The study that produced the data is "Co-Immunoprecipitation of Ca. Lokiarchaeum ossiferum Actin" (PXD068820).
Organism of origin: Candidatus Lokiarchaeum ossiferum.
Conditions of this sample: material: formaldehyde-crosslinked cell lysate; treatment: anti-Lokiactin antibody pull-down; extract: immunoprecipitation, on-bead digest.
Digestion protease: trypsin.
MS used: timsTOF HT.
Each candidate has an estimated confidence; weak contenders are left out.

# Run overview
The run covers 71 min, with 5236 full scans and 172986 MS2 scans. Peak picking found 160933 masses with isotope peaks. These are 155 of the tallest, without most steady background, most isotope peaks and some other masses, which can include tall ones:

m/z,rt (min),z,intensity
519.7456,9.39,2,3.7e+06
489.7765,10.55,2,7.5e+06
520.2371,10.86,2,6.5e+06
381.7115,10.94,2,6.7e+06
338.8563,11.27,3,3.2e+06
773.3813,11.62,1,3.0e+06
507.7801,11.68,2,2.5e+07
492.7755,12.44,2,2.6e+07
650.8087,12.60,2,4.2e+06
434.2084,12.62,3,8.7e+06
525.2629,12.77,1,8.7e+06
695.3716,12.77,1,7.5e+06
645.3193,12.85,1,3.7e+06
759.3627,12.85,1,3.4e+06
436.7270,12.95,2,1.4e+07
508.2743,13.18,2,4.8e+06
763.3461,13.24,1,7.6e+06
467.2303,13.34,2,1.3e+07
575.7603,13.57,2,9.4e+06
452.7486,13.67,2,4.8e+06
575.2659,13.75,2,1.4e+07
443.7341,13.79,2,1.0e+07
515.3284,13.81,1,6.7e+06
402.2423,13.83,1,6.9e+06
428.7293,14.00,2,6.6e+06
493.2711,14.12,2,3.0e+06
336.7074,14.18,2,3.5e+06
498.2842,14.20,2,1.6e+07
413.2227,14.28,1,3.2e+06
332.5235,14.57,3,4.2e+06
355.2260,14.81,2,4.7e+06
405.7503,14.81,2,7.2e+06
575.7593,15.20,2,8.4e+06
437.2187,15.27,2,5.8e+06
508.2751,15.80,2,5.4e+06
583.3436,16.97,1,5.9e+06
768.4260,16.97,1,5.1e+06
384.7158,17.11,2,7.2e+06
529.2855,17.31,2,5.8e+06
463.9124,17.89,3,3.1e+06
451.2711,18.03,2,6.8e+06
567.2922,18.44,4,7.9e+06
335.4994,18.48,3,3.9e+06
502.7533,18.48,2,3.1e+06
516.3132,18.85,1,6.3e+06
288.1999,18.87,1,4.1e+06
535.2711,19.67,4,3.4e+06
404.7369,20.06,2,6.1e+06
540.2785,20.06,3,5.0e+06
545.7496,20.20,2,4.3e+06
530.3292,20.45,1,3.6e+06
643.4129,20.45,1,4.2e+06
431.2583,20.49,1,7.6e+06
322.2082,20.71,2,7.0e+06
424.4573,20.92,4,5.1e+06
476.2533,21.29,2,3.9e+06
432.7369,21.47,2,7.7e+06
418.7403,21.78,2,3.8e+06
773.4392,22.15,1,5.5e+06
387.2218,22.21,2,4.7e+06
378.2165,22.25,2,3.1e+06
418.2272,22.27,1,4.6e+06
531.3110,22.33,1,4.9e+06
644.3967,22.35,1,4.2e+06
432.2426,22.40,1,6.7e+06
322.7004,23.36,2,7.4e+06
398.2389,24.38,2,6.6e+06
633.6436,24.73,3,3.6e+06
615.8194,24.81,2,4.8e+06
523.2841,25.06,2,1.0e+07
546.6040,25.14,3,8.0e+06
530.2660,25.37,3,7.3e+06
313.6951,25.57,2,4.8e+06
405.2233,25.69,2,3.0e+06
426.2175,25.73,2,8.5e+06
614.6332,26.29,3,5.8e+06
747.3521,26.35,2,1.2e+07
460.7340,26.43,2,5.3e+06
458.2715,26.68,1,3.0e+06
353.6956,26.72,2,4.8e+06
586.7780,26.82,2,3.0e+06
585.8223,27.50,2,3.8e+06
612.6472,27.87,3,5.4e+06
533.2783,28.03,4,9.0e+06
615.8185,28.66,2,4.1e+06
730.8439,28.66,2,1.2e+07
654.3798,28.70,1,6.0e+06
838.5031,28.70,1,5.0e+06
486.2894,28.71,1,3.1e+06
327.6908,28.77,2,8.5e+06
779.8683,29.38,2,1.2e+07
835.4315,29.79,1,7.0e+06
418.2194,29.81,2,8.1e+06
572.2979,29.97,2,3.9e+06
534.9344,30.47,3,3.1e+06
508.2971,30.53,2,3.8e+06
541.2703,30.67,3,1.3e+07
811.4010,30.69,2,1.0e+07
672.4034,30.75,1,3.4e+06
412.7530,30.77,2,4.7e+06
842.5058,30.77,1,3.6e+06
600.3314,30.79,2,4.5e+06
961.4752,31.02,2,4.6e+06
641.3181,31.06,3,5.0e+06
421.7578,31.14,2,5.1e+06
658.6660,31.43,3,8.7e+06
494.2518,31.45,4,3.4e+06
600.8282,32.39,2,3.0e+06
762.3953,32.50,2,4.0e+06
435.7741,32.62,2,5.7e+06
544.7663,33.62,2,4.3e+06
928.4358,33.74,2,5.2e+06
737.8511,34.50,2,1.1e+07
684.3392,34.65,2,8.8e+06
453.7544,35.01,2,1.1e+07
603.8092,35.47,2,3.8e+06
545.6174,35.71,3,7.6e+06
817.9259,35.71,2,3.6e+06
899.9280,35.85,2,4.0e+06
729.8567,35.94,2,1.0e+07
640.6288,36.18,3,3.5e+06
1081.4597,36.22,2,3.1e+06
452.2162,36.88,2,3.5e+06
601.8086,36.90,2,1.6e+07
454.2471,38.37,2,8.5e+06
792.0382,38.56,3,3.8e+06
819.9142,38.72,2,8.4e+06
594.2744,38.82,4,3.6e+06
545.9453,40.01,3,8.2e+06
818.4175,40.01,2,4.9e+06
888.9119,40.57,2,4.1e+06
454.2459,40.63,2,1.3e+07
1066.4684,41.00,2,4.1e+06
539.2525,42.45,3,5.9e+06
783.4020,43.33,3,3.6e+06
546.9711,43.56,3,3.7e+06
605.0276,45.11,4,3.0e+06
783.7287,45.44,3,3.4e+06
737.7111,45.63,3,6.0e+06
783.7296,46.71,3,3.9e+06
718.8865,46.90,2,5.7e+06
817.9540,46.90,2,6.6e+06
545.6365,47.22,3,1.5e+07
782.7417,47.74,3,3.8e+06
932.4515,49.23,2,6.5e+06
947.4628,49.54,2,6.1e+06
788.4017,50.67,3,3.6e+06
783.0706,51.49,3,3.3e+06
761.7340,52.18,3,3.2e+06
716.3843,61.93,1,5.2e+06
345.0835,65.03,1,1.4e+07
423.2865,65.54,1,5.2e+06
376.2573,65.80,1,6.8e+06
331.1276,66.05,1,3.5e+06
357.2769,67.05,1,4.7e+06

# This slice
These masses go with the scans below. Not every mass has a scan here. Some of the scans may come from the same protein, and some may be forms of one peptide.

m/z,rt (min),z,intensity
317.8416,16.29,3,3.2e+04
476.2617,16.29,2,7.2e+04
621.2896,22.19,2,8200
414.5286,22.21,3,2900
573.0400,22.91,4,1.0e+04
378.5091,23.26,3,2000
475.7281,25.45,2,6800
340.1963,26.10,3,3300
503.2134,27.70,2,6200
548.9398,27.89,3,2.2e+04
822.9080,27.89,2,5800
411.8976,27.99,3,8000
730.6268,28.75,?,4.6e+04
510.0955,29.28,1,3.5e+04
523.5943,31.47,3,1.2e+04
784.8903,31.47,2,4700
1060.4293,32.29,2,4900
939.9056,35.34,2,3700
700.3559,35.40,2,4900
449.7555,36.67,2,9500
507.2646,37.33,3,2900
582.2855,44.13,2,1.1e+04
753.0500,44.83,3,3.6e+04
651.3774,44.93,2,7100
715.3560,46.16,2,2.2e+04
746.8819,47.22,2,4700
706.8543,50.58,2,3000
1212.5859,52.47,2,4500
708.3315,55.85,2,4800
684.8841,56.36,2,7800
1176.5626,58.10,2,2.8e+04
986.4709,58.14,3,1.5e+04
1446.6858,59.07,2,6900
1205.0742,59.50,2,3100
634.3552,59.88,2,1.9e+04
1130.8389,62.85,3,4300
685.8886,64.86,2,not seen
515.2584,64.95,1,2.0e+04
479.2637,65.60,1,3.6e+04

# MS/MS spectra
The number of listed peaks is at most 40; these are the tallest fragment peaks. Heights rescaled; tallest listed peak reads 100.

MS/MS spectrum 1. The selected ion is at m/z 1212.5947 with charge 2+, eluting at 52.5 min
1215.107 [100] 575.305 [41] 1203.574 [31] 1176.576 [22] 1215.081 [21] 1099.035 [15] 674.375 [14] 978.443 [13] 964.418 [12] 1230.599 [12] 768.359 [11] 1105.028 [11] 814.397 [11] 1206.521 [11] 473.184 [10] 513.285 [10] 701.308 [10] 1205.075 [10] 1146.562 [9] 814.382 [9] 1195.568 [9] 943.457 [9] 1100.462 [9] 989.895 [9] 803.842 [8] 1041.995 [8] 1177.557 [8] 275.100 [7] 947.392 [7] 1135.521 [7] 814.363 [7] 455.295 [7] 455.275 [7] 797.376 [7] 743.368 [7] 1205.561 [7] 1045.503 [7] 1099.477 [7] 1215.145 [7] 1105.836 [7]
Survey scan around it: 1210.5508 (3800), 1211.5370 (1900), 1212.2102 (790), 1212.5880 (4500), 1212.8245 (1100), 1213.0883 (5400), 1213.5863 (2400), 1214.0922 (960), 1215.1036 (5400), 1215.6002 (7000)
Labelled peaks:
- y5, 575.305
- y6, 674.375
- y11, 1176.576
- y19++, 1041.995
- b4, 455.295
- b7, 814.382
- b10, 1135.521
- y15-NH3++, 797.376
- y21-NH3++, 1146.562
- b11-H2O, 1230.599
- p-H2O++, 1203.574
Potential peptides: {"DLIIDDEYGTISNEATVEEVAK": "strong"}
Source protein: CBS domain-containing protein (NEF87_001692, A0ABY6HPI2)

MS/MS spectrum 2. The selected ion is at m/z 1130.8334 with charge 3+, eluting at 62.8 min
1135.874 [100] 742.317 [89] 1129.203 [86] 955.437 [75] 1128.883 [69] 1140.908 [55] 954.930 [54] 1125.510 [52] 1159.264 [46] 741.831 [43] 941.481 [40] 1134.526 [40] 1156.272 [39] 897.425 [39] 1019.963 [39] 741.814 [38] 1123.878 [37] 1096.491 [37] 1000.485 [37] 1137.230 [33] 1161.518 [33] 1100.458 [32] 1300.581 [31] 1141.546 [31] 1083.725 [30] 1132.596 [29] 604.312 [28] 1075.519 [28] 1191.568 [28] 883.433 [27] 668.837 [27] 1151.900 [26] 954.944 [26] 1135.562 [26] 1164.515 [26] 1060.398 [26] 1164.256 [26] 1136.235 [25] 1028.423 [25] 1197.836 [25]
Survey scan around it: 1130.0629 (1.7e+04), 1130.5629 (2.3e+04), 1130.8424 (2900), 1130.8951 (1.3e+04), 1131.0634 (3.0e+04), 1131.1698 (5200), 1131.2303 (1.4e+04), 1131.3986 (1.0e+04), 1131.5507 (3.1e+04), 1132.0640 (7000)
Labelled peaks:
- y5, 604.312
- y13++, 741.814
- y18++, 1028.423
- b8, 1075.519
- b14++, 897.425
- b15++, 954.930
- b18++, 1096.491
- b15++ M+1, 955.437
Potential peptides: {"TRPELEWYFLDDDLDPADEGDYMC[Carbamidomethyl]TVPK": "weak"}
Source protein: Glutamine synthetase (NEF87_001499, A0ABY6HRL2), if the peptide is right

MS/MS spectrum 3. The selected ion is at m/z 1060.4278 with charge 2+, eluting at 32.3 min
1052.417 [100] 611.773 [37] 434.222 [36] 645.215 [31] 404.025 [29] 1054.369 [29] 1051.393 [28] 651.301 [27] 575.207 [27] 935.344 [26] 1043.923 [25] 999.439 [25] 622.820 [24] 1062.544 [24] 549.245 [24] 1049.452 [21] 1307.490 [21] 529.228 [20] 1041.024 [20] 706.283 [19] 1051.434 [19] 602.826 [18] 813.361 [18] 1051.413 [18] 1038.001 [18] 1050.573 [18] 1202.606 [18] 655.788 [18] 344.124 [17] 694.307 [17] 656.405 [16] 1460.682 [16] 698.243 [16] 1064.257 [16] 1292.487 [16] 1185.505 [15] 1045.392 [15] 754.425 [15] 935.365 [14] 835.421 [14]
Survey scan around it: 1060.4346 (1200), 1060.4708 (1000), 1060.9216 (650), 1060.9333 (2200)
Labelled peaks:
- y4, 434.222
- y5, 549.245
- y7, 813.361
- y8, 999.439
- y10, 1185.505
- b6, 706.283
- b9, 935.344
- b12, 1307.490
- y6-H2O, 694.307
- b5-NH3, 575.207
- p-H2O++, 1051.413
Potential peptides: {"QYANDNGGDGEWTYDDATK": "weak"}

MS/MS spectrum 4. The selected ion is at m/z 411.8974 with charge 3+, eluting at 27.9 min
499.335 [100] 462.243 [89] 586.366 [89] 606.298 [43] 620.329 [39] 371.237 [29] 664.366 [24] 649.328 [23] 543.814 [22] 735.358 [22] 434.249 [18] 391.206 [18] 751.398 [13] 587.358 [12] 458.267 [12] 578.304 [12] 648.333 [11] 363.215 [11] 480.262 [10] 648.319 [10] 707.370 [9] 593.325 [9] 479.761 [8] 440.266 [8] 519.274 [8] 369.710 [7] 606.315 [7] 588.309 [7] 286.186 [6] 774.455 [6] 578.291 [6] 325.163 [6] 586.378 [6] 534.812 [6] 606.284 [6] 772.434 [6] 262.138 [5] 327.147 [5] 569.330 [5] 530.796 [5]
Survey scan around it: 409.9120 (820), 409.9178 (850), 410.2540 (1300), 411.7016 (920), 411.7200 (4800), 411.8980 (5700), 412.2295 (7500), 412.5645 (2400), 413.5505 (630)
Labelled peaks:
- y4, 499.335
- y5, 586.366
- y6, 772.434
- b3, 391.206
- b4, 462.243
- b5, 648.319
- b6, 735.358
- y2-NH3, 286.186
- y5-NH3, 569.330
- a3, 363.215
- a4, 434.249
- a5, 620.329
Potential peptides: {"RSFAWSPVRK": "strong"}
Source protein: Archaeal histone A (NEF87_000915, A0ABY6HML1)

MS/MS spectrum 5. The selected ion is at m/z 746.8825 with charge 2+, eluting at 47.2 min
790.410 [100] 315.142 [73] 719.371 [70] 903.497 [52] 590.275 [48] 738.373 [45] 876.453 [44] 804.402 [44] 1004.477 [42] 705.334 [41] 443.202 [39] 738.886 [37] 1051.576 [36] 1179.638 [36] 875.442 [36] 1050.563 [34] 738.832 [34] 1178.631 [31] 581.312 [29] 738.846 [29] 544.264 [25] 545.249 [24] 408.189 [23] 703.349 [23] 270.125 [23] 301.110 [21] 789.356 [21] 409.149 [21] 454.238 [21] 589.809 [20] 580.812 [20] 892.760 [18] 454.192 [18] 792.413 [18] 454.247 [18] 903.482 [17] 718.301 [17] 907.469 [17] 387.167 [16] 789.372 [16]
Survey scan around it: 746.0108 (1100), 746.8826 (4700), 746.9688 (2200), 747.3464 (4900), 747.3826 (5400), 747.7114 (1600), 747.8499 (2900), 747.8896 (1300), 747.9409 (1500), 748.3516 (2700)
Labelled peaks:
- y3, 408.189
- y6, 719.371
- y7, 790.410
- y8, 903.497
- y9, 1050.563
- y10, 1178.631
- y10++, 589.809
- b2, 315.142
- b3, 443.202
- b4, 590.275
- b5, 703.349
- y10-H2O++, 580.812
- y10-NH3++, 581.312
- p-NH3++, 738.373
- y10 M+1, 1179.638
Potential peptides: {"WQQFIAPTLC[Carbamidomethyl]TK": "very strong"}
Source protein: CGGC domain-containing protein (NEF87_004706, A0ABY6I0S5)

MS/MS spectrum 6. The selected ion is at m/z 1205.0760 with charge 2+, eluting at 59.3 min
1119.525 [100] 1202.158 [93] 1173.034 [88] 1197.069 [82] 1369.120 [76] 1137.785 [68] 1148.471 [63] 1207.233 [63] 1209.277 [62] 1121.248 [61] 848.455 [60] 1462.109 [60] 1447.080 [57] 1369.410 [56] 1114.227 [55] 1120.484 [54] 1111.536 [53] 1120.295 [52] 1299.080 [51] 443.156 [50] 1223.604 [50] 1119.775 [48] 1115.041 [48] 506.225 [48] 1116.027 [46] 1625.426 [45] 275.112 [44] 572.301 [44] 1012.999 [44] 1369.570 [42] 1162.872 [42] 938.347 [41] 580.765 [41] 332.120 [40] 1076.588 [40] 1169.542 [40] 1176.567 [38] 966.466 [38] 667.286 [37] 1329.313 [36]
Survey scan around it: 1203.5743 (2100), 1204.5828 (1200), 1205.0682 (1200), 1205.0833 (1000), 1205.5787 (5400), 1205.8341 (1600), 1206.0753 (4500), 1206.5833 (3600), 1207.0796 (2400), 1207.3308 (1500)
Labelled peaks:
- y3, 443.156
- y10, 1148.471
- b6, 572.301
- b8, 848.455
Potential peptides: {"STGKPTLYNVSLIMSDTASTC[Carbamidomethyl]Y": "weak"}

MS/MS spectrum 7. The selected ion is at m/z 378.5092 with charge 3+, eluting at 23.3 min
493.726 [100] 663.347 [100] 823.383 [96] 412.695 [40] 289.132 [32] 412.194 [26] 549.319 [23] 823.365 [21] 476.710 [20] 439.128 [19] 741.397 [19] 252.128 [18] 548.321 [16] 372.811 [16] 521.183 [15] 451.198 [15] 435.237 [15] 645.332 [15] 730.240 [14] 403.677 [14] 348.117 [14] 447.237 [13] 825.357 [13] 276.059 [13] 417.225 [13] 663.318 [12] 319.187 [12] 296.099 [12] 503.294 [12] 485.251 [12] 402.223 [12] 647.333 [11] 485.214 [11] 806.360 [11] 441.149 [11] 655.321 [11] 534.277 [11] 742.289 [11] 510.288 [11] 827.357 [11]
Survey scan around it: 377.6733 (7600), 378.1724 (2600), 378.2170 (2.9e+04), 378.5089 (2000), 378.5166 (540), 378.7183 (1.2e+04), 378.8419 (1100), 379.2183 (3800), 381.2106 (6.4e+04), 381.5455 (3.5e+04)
Labelled peaks:
- y3, 435.237
- y4, 548.321
- y5, 663.347
- y6, 823.383
- y6++, 412.194
- y7++, 493.726
- y3-H2O, 417.225
- y5-H2O, 645.332
- y6-NH3, 806.360
- y6-NH3++, 403.677
- y7-NH3++, 485.214
- internal C[Carbamidomethyl]K, 289.132
- internal YC[Carbamidomethyl]D, 439.128
Potential peptides: {"FYC[Carbamidomethyl]DIC[Carbamidomethyl]KK": "very strong"}
Source protein: Uncharacterized protein (NEF87_003476, A0ABY6HX84)

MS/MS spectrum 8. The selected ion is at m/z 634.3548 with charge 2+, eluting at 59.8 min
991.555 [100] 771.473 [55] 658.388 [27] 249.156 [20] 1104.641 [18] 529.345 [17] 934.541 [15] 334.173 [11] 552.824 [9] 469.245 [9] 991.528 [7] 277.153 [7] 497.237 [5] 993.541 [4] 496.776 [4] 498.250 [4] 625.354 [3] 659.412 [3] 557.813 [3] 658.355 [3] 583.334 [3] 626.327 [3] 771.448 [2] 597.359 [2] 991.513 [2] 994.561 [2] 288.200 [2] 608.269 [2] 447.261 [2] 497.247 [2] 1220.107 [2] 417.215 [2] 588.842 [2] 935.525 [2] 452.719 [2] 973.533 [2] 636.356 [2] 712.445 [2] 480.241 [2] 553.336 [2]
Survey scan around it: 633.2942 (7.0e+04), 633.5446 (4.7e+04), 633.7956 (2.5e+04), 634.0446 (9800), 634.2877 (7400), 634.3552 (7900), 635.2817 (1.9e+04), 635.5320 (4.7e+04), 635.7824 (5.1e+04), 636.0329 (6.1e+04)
Labelled peaks:
- y2, 288.200
- y4, 529.345
- y5, 658.388
- y6, 771.473
- y7, 934.541
- y8, 991.555
- y9, 1104.641
- y9++, 552.824
- b2, 277.153
- b3, 334.173
- b4, 497.237
- y8-H2O, 973.533
- a2, 249.156
- a4, 469.245
- p-H2O++, 625.354
- internal LGYL, 447.261
Potential peptides: {"YLGYLEQLLR": "very strong"}
Source protein: Alpha-S1-casein (CSN1S1, P02662, Bos taurus), a common contaminant

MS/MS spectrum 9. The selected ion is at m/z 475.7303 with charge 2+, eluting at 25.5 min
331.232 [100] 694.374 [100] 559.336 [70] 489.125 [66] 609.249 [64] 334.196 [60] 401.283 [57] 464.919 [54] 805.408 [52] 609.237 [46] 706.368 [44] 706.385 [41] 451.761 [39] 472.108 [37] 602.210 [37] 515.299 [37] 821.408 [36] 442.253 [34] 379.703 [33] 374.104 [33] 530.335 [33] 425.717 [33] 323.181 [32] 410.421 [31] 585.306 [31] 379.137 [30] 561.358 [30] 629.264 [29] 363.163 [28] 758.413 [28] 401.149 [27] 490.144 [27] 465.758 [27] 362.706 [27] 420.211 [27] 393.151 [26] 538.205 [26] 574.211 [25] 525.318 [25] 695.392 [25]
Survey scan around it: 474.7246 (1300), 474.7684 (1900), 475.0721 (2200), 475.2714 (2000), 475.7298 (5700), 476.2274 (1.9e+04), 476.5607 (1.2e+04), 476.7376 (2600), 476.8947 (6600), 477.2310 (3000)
Labelled peaks:
- y3, 331.232
- y5, 559.336
- y6, 706.385
- y7, 821.408
- b3-H2O, 374.104
- b4-H2O, 489.125
- b5-H2O, 602.210
Potential peptides: {"EDM[Oxidation]DLAIK": "very strong"}
Source protein: Archaeal histone A (NEF87_000915, A0ABY6HML1)

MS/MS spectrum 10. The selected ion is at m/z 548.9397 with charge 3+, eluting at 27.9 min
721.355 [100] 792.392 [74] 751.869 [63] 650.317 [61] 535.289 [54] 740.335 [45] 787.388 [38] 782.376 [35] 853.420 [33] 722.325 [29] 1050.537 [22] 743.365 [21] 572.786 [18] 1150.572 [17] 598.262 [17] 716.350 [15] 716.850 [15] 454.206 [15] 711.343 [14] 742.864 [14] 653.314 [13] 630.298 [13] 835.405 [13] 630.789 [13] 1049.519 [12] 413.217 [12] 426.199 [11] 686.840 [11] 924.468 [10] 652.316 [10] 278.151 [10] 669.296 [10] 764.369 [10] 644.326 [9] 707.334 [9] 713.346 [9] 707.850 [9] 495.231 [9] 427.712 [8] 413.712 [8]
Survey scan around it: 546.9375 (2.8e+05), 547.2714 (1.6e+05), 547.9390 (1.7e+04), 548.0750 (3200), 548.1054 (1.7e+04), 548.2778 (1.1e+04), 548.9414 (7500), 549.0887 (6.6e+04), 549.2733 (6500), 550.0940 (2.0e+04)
Labelled peaks:
- y2, 278.151
- y5, 535.289
- y6, 650.317
- y7, 721.355
- y8, 792.392
- y11, 1049.519
- y12, 1150.572
- y13++, 644.326
- y15++, 716.350
- y16++, 751.869
- y17++, 787.388
- b6, 495.231
- b9, 740.335
- b10, 853.420
- b11, 924.468
- y15-H2O++, 707.334
- y16-H2O++, 742.864
- y16-NH3++, 743.365
- b9-H2O, 722.325
- b10-H2O, 835.405
- y15++ M+1, 716.850
Potential peptides: {"AAAGSHTGSLAADGSIMK": "very strong"}
Source protein: Acetate--CoA ligase [ADP-forming] II subunit alpha (NEF87_004163, A0ABY6HWH2)

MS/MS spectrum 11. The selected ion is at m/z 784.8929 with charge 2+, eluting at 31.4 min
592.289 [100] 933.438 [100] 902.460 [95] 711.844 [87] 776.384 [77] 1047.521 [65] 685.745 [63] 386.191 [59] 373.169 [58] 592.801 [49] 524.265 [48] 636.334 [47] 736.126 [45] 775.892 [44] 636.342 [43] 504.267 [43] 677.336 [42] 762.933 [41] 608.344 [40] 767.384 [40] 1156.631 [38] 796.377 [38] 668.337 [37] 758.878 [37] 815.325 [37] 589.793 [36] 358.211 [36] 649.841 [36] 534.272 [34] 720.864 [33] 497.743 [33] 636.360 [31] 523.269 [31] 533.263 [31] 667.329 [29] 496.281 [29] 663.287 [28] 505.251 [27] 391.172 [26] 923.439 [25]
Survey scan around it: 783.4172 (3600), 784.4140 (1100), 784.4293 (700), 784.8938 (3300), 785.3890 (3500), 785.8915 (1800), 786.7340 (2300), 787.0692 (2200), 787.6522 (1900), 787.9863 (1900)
Labelled peaks:
- y4, 504.267
- y5, 667.329
- y6, 796.377
- y7, 933.438
- y9++, 592.289
- y11++, 677.336
- y12++, 720.864
- b6, 523.269
- b7, 636.342
- b9, 902.460
- b10++, 533.263
- b11++, 589.793
- b13++, 711.844
- y3-H2O, 373.169
- y11-H2O++, 668.337
- b6-H2O, 505.251
- b10-H2O, 1047.521
- b10-H2O++, 524.265
- p-H2O++, 775.892
- p-NH3++, 776.384
Potential peptides: {"AGSGLHIHEYLEDK": "very strong"}
Source protein: Glutamine synthetase (NEF87_001499, A0ABY6HRL2)

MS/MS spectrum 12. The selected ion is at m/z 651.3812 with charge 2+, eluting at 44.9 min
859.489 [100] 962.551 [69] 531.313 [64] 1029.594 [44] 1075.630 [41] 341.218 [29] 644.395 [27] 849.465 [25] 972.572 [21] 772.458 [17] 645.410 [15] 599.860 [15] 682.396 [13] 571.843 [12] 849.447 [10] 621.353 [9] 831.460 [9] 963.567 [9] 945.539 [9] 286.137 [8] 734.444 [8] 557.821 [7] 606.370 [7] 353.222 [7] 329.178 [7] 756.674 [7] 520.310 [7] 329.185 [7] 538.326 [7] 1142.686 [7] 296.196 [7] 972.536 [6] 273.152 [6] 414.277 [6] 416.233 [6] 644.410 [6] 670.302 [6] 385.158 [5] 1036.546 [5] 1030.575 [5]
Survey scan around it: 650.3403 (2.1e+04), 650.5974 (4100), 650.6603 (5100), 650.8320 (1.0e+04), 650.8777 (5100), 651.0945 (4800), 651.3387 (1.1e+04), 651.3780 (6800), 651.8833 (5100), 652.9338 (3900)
Labelled peaks:
- y5, 531.313
- y6, 644.395
- y7, 772.458
- y8, 859.489
- y9, 972.572
- y10, 1029.594
- y11, 1142.686
- y11++, 571.843
- b4, 329.185
Potential peptides: {"ASLGISQLPSSLK at M+1": "very strong"}
Source protein: Glutamine synthetase (NEF87_001499, A0ABY6HRL2)

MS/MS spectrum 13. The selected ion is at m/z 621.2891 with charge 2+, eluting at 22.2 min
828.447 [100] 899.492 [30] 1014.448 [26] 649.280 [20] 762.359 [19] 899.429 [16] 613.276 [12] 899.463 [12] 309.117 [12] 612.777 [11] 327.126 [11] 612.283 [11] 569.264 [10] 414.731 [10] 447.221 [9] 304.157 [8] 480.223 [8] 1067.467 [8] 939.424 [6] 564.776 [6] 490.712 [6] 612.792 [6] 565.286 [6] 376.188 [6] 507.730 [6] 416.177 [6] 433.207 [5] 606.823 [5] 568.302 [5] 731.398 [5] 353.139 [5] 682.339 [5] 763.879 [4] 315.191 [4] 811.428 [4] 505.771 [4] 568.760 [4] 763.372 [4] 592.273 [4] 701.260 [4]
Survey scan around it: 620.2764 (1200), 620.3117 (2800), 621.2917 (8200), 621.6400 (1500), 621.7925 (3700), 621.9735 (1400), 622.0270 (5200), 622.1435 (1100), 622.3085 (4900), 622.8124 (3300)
Labelled peaks:
- y2, 304.157
- y3, 433.207
- y5, 649.280
- y6, 762.359
- y7, 899.429
- y8, 1014.448
- y8++, 507.730
- b4, 480.223
- b9, 1067.467
- y3-NH3, 416.177
- p-H2O++, 612.283
- p-NH3++, 612.777
- p-NH3++ M+1, 613.276
Potential peptides: {"NIDHLTDEER": "very strong"}
Source protein: Glutamine synthetase (NEF87_001499, A0ABY6HRL2)

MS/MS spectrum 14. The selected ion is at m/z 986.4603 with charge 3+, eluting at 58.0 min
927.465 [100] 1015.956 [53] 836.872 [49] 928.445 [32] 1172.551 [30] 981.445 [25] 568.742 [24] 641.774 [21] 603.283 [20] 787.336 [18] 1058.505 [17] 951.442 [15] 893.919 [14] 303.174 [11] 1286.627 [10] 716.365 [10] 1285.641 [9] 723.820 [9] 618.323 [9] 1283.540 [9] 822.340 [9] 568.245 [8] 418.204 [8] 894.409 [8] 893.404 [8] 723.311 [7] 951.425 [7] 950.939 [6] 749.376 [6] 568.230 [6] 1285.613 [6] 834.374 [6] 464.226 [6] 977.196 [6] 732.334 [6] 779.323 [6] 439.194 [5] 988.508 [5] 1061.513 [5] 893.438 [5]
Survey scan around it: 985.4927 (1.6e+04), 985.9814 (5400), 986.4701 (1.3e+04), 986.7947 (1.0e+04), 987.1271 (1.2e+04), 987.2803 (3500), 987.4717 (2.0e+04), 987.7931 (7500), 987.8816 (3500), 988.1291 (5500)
Labelled peaks: no ion series assigned
Potential peptides: none found

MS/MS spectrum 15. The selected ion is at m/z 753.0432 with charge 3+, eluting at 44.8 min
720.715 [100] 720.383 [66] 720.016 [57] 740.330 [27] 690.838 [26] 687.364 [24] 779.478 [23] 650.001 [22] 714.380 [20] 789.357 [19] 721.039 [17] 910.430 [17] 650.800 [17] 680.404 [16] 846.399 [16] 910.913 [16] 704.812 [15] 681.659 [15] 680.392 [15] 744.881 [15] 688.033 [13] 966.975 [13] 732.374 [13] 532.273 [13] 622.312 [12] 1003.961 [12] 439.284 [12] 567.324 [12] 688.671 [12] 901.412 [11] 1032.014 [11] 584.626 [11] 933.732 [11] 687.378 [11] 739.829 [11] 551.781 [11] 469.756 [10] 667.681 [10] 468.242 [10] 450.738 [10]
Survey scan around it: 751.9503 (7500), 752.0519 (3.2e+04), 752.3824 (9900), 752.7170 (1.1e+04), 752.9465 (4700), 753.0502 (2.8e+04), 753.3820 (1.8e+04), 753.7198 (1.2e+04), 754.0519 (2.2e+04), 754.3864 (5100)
Labelled peaks:
- y12++, 739.829
- y13++, 789.357
- y15++, 910.430
- y16++, 966.975
- b5, 567.324
- b6, 680.392
- b7, 779.478
- y12-H3PO4++, 690.838
- y15-H2O++, 901.412
- p-H3PO4+++, 720.383
- internal PQLEIV, 680.404
- p-H3PO4+++ M+1, 720.715
Potential peptides: {"VPQLEIVPNSAEERLHS[Phospho]MK": "very weak", "VPQLEIVPNS[Phospho]AEERLHSMK": "very weak"}
Source protein: Alpha-S1-casein (CSN1S1, P02662, Bos taurus), a common contaminant, if the peptide is right

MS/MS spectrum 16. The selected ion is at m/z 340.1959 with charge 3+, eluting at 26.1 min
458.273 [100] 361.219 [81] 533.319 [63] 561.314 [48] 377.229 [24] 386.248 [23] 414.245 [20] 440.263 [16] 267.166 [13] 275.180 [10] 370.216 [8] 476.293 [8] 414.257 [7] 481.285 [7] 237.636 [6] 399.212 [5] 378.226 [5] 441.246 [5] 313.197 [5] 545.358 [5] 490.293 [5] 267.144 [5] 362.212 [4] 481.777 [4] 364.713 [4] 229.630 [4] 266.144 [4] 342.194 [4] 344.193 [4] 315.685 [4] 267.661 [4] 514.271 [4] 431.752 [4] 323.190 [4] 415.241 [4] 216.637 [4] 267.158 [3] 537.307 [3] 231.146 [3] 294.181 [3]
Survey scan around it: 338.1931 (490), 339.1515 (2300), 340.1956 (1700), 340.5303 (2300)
Labelled peaks:
- y3, 361.219
- y4, 458.273
- y7++, 431.752
- y8++, 481.285
- b3, 313.197
- b4, 414.245
- b5, 561.314
- y3-NH3, 344.193
- y4-H2O, 440.263
- y4-NH3, 441.246
- a4, 386.248
- a5, 533.319
Potential peptides: {"GVRTFPSVR": "very strong"}

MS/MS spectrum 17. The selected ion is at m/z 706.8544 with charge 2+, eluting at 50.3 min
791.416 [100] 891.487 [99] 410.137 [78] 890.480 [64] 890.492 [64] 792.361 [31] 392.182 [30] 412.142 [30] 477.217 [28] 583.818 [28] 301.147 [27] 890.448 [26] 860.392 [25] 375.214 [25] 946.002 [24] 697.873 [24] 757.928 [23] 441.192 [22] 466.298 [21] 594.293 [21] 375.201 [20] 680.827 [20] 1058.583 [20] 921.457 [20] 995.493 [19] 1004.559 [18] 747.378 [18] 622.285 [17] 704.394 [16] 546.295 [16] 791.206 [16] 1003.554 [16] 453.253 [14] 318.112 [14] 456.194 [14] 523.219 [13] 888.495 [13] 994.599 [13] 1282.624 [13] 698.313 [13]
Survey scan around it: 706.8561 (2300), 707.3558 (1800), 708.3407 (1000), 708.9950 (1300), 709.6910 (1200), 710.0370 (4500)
Labelled peaks:
- y6, 704.394
- y7, 791.416
- y8, 890.480
- y9, 1003.554
- y10++, 583.818
- b3, 410.137
- b4, 523.219
- b5, 622.285
- a5, 594.293
- internal DYI, 392.182
- y9 M+1, 1004.559
Potential peptides: {"MDYIVSELSLDK": "strong"}
Source protein: Vitamin B12 import ATP-binding protein BtuD (NEF87_002720, A0ABY6HSE9)

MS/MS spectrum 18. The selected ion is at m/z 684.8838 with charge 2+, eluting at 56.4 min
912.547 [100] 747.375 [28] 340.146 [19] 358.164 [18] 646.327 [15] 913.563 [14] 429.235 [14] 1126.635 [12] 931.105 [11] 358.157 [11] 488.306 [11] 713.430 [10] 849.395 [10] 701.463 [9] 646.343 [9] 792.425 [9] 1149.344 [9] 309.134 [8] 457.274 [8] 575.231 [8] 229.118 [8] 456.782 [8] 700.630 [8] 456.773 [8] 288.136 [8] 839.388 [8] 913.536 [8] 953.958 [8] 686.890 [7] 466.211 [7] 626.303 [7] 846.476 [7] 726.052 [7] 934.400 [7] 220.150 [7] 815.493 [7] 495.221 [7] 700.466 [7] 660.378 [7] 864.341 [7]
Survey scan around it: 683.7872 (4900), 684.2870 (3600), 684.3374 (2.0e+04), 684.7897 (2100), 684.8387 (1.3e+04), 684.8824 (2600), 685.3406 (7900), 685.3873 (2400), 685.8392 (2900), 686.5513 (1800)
Labelled peaks:
- y4, 488.306
- y6, 700.466
- y7, 815.493
- y8, 912.547
- y8++, 456.773
- y10, 1126.635
- b3, 358.164
- y8++ M+1, 457.274
Potential peptides: {"ELDVPDLVVLEK": "very strong"}
Source protein: CBS domain-containing protein (NEF87_001692, A0ABY6HPI2)

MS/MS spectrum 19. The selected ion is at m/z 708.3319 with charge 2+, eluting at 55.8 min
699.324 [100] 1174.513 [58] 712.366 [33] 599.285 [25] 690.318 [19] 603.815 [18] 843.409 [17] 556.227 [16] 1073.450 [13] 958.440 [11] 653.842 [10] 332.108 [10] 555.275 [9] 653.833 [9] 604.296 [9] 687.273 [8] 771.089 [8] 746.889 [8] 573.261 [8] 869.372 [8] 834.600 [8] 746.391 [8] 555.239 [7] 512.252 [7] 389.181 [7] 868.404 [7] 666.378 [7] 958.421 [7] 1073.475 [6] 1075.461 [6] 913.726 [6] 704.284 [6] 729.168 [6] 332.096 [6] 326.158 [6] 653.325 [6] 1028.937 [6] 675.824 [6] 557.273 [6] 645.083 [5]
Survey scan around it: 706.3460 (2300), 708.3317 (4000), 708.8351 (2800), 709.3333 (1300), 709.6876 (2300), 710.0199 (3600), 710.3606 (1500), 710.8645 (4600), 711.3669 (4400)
Labelled peaks:
- y4, 512.252
- y5, 599.285
- y6, 712.366
- y7, 843.409
- y8, 958.440
- y9, 1073.475
- y10, 1174.513
- b5, 573.261
- b6, 704.284
- b5-H2O, 555.239
- b5-NH3, 556.227
- b6-NH3, 687.273
- p-H2O++, 699.324
- internal TDD, 332.108
Potential peptides: {"QITDDMLSMFSK": "very strong"}
Source protein: Glutamine synthetase (NEF87_001499, A0ABY6HRL2)

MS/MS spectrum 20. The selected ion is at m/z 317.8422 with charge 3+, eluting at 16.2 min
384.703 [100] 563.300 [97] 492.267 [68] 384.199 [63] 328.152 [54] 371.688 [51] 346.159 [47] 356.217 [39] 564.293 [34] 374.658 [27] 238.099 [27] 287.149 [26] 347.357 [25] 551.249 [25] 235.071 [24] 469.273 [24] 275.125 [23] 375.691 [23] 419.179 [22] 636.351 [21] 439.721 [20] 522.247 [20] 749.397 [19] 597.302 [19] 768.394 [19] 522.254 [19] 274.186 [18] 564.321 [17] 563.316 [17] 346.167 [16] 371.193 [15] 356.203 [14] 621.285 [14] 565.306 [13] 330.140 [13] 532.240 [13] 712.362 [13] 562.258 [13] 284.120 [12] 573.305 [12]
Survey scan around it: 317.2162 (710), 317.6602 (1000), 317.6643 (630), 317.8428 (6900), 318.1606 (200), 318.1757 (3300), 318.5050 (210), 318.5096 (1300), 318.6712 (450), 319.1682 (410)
Labelled peaks:
- y4, 492.267
- y5, 563.300
- y7++, 384.199
- y7-NH3++, 375.691
Potential peptides: {"ALGFAHHAK": "strong"}
Source protein: Archaeal histone A (NEF87_000915, A0ABY6HML1)

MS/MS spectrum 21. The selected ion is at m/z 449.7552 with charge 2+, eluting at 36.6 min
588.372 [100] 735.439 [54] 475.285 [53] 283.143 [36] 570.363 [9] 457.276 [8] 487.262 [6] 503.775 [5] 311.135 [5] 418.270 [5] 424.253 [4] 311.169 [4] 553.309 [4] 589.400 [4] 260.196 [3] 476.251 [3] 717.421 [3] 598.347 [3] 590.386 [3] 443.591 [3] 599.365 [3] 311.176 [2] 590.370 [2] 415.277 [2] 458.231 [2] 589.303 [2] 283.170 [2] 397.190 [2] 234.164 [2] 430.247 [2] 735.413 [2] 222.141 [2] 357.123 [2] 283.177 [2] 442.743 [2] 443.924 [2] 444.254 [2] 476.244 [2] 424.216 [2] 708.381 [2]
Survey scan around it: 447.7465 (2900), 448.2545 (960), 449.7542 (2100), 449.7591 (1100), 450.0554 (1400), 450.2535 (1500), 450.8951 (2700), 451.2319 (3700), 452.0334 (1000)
Labelled peaks:
- y2, 260.196
- y4, 418.270
- y5, 475.285
- y6, 588.372
- y7, 735.439
- b2, 311.135
- b3, 424.216
- y5-H2O, 457.276
- y6-H2O, 570.363
- y7-H2O, 717.421
- a2, 283.143
Potential peptides: {"YFIGGTIK": "very strong"}
Source protein: Glutamine synthetase (NEF87_001499, A0ABY6HRL2)

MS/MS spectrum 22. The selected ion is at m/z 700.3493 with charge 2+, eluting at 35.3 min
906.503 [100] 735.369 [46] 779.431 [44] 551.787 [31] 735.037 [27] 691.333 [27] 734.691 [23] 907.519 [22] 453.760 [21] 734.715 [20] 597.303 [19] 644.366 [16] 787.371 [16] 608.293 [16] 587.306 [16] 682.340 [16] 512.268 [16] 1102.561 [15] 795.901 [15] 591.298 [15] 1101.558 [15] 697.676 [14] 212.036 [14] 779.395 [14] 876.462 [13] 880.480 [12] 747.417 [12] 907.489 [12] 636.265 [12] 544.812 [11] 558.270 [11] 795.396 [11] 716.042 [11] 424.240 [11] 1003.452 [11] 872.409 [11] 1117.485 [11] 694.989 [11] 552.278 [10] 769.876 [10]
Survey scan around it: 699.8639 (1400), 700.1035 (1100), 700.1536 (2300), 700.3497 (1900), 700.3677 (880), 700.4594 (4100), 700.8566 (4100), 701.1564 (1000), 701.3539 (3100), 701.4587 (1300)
Labelled peaks:
- y6, 747.417
- y7, 876.462
- y9, 1102.561
- y9++, 551.787
- y10++, 587.306
- p-H2O++, 691.333
Potential peptides: {"EPAPEETVC[Carbamidomethyl]VIR": "strong"}
Source protein: Large ribosomal subunit protein uL30 (rpl30, A0ABY6HWQ2)

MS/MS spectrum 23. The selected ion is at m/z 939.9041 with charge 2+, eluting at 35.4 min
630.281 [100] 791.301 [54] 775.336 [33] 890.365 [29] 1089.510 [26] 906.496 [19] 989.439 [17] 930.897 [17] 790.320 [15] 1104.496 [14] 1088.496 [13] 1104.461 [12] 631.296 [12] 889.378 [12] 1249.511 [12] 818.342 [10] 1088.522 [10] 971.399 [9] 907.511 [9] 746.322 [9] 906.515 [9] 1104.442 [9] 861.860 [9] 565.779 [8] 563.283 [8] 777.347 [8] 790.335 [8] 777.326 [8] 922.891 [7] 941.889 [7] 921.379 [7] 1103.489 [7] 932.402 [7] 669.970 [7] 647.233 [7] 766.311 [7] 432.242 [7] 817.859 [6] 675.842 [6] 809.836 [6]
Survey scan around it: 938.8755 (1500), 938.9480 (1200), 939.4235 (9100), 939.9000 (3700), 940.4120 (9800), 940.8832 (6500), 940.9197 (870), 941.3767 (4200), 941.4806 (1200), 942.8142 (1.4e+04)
Labelled peaks: no ion series assigned
Potential peptides: no reliable match

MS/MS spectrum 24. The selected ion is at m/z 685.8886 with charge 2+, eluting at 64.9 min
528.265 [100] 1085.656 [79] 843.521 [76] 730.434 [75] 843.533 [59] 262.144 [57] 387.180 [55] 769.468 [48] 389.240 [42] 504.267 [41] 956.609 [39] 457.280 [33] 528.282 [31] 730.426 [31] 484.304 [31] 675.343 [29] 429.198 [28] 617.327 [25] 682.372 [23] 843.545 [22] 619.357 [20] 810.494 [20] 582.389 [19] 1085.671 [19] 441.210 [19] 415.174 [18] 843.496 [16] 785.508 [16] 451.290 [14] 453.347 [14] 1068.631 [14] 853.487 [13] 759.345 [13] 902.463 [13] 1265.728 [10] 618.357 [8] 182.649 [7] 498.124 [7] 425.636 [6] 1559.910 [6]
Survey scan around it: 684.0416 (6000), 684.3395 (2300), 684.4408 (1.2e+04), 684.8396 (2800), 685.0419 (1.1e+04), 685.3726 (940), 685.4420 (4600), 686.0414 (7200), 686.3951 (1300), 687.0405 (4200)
Labelled peaks:
- y3, 389.240
- y4, 504.267
- y6, 730.434
- y7, 843.521
- y8, 956.609
- y9, 1085.656
- b5, 528.265
- y9-NH3, 1068.631
- internal LLII, 453.347
Potential peptides: {"DAVELLIIDLEK": "very strong"}
Source protein: Archaeal histone A (NEF87_000915, A0ABY6HML1)

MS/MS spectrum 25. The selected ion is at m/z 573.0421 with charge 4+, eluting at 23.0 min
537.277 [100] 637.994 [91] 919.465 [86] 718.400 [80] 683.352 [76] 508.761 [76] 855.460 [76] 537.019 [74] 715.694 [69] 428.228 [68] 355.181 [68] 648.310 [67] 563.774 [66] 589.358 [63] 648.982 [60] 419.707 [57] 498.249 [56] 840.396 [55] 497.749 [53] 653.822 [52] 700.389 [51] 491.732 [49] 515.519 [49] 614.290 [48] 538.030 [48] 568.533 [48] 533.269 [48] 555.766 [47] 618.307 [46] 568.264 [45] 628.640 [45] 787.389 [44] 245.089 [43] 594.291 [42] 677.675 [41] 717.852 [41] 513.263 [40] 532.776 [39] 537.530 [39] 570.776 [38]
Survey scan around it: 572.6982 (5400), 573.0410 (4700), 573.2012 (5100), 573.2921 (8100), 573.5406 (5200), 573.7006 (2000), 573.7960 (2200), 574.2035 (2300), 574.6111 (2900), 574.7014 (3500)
Labelled peaks:
- y5, 589.358
- y6, 718.400
- y7, 855.460
- y7++, 428.228
- y18+++, 683.352
- y19+++, 715.694
- b9++, 491.732
- b12++, 618.307
- b13++, 653.822
- b14++, 717.852
- b18+++, 648.310
- y6-H2O, 700.389
- p-H2O++++, 568.533
Potential peptides: {"GSPHTVHHEVGPAQHEIELSK": "very strong"}
Source protein: Glutamine synthetase (NEF87_001499, A0ABY6HRL2)

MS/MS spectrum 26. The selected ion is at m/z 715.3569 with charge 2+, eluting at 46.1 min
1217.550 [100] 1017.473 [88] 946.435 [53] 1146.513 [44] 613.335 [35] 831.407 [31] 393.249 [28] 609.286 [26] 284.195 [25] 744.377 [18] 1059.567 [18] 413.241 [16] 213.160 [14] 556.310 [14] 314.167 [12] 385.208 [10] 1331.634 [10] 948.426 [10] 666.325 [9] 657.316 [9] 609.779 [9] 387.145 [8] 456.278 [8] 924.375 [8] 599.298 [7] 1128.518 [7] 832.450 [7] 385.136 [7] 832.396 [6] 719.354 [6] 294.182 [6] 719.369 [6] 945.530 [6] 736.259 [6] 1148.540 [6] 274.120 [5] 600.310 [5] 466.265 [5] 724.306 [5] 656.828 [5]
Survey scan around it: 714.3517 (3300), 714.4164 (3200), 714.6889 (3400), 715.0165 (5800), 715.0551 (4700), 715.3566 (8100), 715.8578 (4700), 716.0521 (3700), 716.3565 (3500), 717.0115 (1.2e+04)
Labelled peaks:
- y2, 294.182
- y3, 393.249
- y4, 556.310
- y5, 613.335
- y6, 744.377
- y7, 831.407
- y8, 946.435
- y9, 1017.473
- y10, 1146.513
- y11, 1217.550
- y11++, 609.286
- b2, 213.160
- b3, 284.195
- b4, 413.241
- b6, 599.298
- b5-H2O, 466.265
- internal LAEA, 385.208
Potential peptides: {"VLAEADSMGYVFK": "very strong"}
Source protein: Glutamine synthetase (NEF87_001499, A0ABY6HRL2)

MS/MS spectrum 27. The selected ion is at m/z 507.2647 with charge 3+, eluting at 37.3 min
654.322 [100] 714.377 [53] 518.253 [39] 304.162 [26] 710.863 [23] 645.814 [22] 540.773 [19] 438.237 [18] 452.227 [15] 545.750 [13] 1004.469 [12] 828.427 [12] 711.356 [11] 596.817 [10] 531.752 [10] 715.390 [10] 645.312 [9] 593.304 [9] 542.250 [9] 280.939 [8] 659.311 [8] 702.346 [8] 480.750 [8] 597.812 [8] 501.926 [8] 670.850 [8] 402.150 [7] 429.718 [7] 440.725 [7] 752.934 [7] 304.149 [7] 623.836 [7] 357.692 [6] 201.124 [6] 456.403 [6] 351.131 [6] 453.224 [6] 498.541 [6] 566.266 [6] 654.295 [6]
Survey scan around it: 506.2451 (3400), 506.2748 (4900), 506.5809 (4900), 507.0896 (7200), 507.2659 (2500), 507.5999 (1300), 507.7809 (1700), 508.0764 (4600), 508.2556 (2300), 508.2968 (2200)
Labelled peaks:
- y2, 304.162
- y4, 518.253
- y6, 714.377
- y6++, 357.692
- y7, 828.427
- y10++, 596.817
- y11++, 654.322
- y12++, 710.863
- y9-NH3++, 531.752
- y11-H2O++, 645.312
- y11-NH3++, 645.814
- y12-NH3++, 702.346
Potential peptides: {"VLDLNHNPVVDER": "very strong"}
Source protein: Restriction endonuclease (NEF87_004393, A0ABY6HXK2)

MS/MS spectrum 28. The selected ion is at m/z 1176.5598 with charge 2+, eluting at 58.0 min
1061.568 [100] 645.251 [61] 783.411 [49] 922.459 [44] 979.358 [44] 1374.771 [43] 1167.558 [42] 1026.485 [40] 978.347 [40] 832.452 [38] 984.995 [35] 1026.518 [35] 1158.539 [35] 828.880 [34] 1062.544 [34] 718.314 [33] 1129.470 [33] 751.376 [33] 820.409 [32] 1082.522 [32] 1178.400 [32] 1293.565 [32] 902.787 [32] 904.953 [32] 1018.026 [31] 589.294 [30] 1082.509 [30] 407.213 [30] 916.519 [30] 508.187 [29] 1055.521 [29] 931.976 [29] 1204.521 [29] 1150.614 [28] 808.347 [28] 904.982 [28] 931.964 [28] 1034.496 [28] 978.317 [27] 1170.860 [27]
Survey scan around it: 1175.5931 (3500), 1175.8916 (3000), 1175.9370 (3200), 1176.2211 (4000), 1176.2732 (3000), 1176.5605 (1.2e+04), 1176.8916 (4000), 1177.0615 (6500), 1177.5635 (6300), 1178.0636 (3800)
Labelled peaks:
- y6, 645.251
- y9, 978.347
- y11, 1204.521
- y20++, 1082.522
- b10, 1061.568
- b13, 1374.771
- b17++, 904.953
- b20++, 1034.496
- b18-NH3++, 931.964
- p-H2O++, 1167.558
- internal PTLYN, 589.294
- y9 M+1, 979.358
Potential peptides: {"STGKPTLYNVSLIMSDTASTCY": "moderate"}

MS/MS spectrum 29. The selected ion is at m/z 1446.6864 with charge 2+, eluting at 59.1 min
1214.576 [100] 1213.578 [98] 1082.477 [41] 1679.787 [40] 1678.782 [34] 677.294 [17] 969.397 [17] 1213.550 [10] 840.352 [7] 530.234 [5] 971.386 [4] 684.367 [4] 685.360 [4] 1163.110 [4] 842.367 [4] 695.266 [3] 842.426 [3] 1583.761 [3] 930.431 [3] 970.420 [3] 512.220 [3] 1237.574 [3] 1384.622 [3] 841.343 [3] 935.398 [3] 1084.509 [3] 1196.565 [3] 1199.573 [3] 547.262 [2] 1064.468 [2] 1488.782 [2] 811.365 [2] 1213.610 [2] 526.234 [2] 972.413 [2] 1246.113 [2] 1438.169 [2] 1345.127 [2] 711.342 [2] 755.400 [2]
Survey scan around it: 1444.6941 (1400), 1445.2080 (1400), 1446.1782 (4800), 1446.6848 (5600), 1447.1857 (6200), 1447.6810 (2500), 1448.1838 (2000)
Labelled peaks: no ion series assigned
Potential peptides: unidentified

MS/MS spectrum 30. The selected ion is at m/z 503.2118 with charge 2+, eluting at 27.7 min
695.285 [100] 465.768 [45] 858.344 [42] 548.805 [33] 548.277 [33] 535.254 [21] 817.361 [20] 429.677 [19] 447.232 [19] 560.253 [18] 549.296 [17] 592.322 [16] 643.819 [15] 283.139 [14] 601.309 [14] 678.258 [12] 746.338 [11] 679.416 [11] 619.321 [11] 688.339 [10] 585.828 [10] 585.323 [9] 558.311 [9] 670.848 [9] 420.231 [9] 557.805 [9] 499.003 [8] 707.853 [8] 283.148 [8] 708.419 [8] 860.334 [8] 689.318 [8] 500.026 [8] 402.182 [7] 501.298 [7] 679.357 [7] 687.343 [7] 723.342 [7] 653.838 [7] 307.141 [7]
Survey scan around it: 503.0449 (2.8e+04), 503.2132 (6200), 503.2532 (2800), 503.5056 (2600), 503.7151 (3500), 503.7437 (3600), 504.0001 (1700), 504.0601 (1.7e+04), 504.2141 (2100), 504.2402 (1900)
Compared with scan 7, this peptide measures about 128.10 Da lighter. Moved by the same mass, divided by the ion's charge: that scan's y3 to 307.141 (y2 here), y4 to 420.231 (y3 here), y5 to 535.254 (y4 here), y6 to 695.285 (y5 here), y7++ to 429.677 (y6++ here).
Labelled peaks:
- y2, 307.141
- y3, 420.231
- y4, 535.254
- y5, 695.285
- y6, 858.344
- y6++, 429.677
- y5-NH3, 678.258
- a2, 283.148
Potential peptides: {"FYC[Carbamidomethyl]DIC[Carbamidomethyl]K": "very strong"}
Source protein: Uncharacterized protein (NEF87_003476, A0ABY6HX84)

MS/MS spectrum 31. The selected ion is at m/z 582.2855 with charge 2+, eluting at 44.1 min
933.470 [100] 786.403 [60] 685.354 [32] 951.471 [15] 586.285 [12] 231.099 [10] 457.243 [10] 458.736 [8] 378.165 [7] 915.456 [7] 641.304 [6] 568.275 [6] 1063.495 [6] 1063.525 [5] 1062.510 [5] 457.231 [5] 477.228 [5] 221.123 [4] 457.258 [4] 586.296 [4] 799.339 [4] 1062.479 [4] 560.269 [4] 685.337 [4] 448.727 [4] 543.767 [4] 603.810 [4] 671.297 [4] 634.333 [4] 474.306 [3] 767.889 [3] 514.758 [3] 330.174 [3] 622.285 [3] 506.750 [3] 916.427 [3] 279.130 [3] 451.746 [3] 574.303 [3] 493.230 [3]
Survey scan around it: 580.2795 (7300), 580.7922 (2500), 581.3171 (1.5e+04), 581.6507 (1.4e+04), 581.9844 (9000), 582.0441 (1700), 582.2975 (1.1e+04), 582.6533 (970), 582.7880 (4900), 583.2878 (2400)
Labelled peaks:
- y3, 457.243
- y4, 586.285
- y5, 685.354
- y6, 786.403
- y7, 933.470
- y8, 1062.510
- b2, 231.099
- b3, 378.165
- y4-H2O, 568.275
- y7-H2O, 915.456
- b5-H2O, 560.269
- internal TVEY, 493.230
Potential peptides: {"TEFTVEYFK": "very strong"}
Source protein: Glutamine synthetase (NEF87_001499, A0ABY6HRL2)

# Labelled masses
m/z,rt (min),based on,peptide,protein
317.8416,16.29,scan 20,ALGFAHHAK,Archaeal histone A (A0ABY6HML1)
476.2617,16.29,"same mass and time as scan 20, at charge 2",ALGFAHHAK,Archaeal histone A (A0ABY6HML1)
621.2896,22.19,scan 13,NIDHLTDEER,Glutamine synthetase (A0ABY6HRL2)
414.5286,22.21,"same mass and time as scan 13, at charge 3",NIDHLTDEER,Glutamine synthetase (A0ABY6HRL2)
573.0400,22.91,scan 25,GSPHTVHHEVGPAQHEIELSK,Glutamine synthetase (A0ABY6HRL2)
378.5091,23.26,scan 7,FYC[Carbamidomethyl]DIC[Carbamidomethyl]KK,Uncharacterized protein (A0ABY6HX84)
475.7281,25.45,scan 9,EDM[Oxidation]DLAIK,Archaeal histone A (A0ABY6HML1)
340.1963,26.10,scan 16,GVRTFPSVR,-
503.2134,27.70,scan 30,FYC[Carbamidomethyl]DIC[Carbamidomethyl]K,Uncharacterized protein (A0ABY6HX84)
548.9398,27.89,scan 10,AAAGSHTGSLAADGSIMK,Acetate--CoA ligase [ADP-forming] II subunit alpha (A0ABY6HWH2)
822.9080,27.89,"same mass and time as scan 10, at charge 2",AAAGSHTGSLAADGSIMK,Acetate--CoA ligase [ADP-forming] II subunit alpha (A0ABY6HWH2)
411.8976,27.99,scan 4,RSFAWSPVRK,Archaeal histone A (A0ABY6HML1)
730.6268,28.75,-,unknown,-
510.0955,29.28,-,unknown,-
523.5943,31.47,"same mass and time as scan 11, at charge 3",AGSGLHIHEYLEDK,Glutamine synthetase (A0ABY6HRL2)
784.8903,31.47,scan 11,AGSGLHIHEYLEDK,Glutamine synthetase (A0ABY6HRL2)
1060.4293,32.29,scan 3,QYANDNGGDGEWTYDDATK (only a guess),-
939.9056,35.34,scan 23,unknown,-
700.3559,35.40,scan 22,EPAPEETVC[Carbamidomethyl]VIR,rpl30
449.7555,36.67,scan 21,YFIGGTIK,Glutamine synthetase (A0ABY6HRL2)
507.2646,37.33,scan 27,VLDLNHNPVVDER,Restriction endonuclease (A0ABY6HXK2)
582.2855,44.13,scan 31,TEFTVEYFK,Glutamine synthetase (A0ABY6HRL2)
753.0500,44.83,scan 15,VPQLEIVPNSAEERLHS[Phospho]MK (only a guess),"CSN1S1 of Bos taurus, a contaminant, if the peptide is right"
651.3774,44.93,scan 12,ASLGISQLPSSLK at M+1,Glutamine synthetase (A0ABY6HRL2)
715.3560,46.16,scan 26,VLAEADSMGYVFK,Glutamine synthetase (A0ABY6HRL2)
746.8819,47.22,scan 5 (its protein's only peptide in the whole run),WQQFIAPTLC[Carbamidomethyl]TK,CGGC domain-containing protein (A0ABY6I0S5) (rests on one peptide)
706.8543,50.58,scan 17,MDYIVSELSLDK,Vitamin B12 import ATP-binding protein BtuD (A0ABY6HSE9)
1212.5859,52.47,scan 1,DLIIDDEYGTISNEATVEEVAK,CBS domain-containing protein (A0ABY6HPI2)
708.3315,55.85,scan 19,QITDDMLSMFSK,Glutamine synthetase (A0ABY6HRL2)
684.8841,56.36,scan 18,ELDVPDLVVLEK,CBS domain-containing protein (A0ABY6HPI2)
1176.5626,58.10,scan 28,STGKPTLYNVSLIMSDTASTCY (uncertain),-
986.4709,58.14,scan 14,unknown,-
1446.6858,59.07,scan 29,unknown,-
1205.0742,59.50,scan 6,STGKPTLYNVSLIMSDTASTC[Carbamidomethyl]Y (uncertain),-
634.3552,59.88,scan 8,YLGYLEQLLR,"CSN1S1 of Bos taurus, a contaminant"
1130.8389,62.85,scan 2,TRPELEWYFLDDDLDPADEGDYMC[Carbamidomethyl]TVPK (uncertain),"Glutamine synthetase (A0ABY6HRL2), if the peptide is right"
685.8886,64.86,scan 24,DAVELLIIDLEK,Archaeal histone A (A0ABY6HML1)
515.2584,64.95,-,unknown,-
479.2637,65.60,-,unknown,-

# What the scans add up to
- Scans 1 and 18: 2 peptides of CBS domain-containing protein (NEF87_001692, A0ABY6HPI2). These scans cover residues 12-33 and 37-48 of its 322 residues.
- Scans 4, 9, 20 and 24: 4 peptides of Archaeal histone A (NEF87_000915, A0ABY6HML1). These scans cover residues 6-15, 28-39, 48-56 and 63-70 of its 72 residues.
- Scans 7 and 30: 2 peptides of Uncharacterized protein (NEF87_003476, A0ABY6HX84). These scans cover residues 8-15 of its 72 residues.
- Scans 11, 12, 13, 19, 21, 25, 26 and 31: 8 peptides of Glutamine synthetase (NEF87_001499, A0ABY6HRL2). These scans cover residues 2-10, 106-118, 155-187, 226-239, 257-264 and 354-376 of its 431 residues. Scan 2 may belong here too.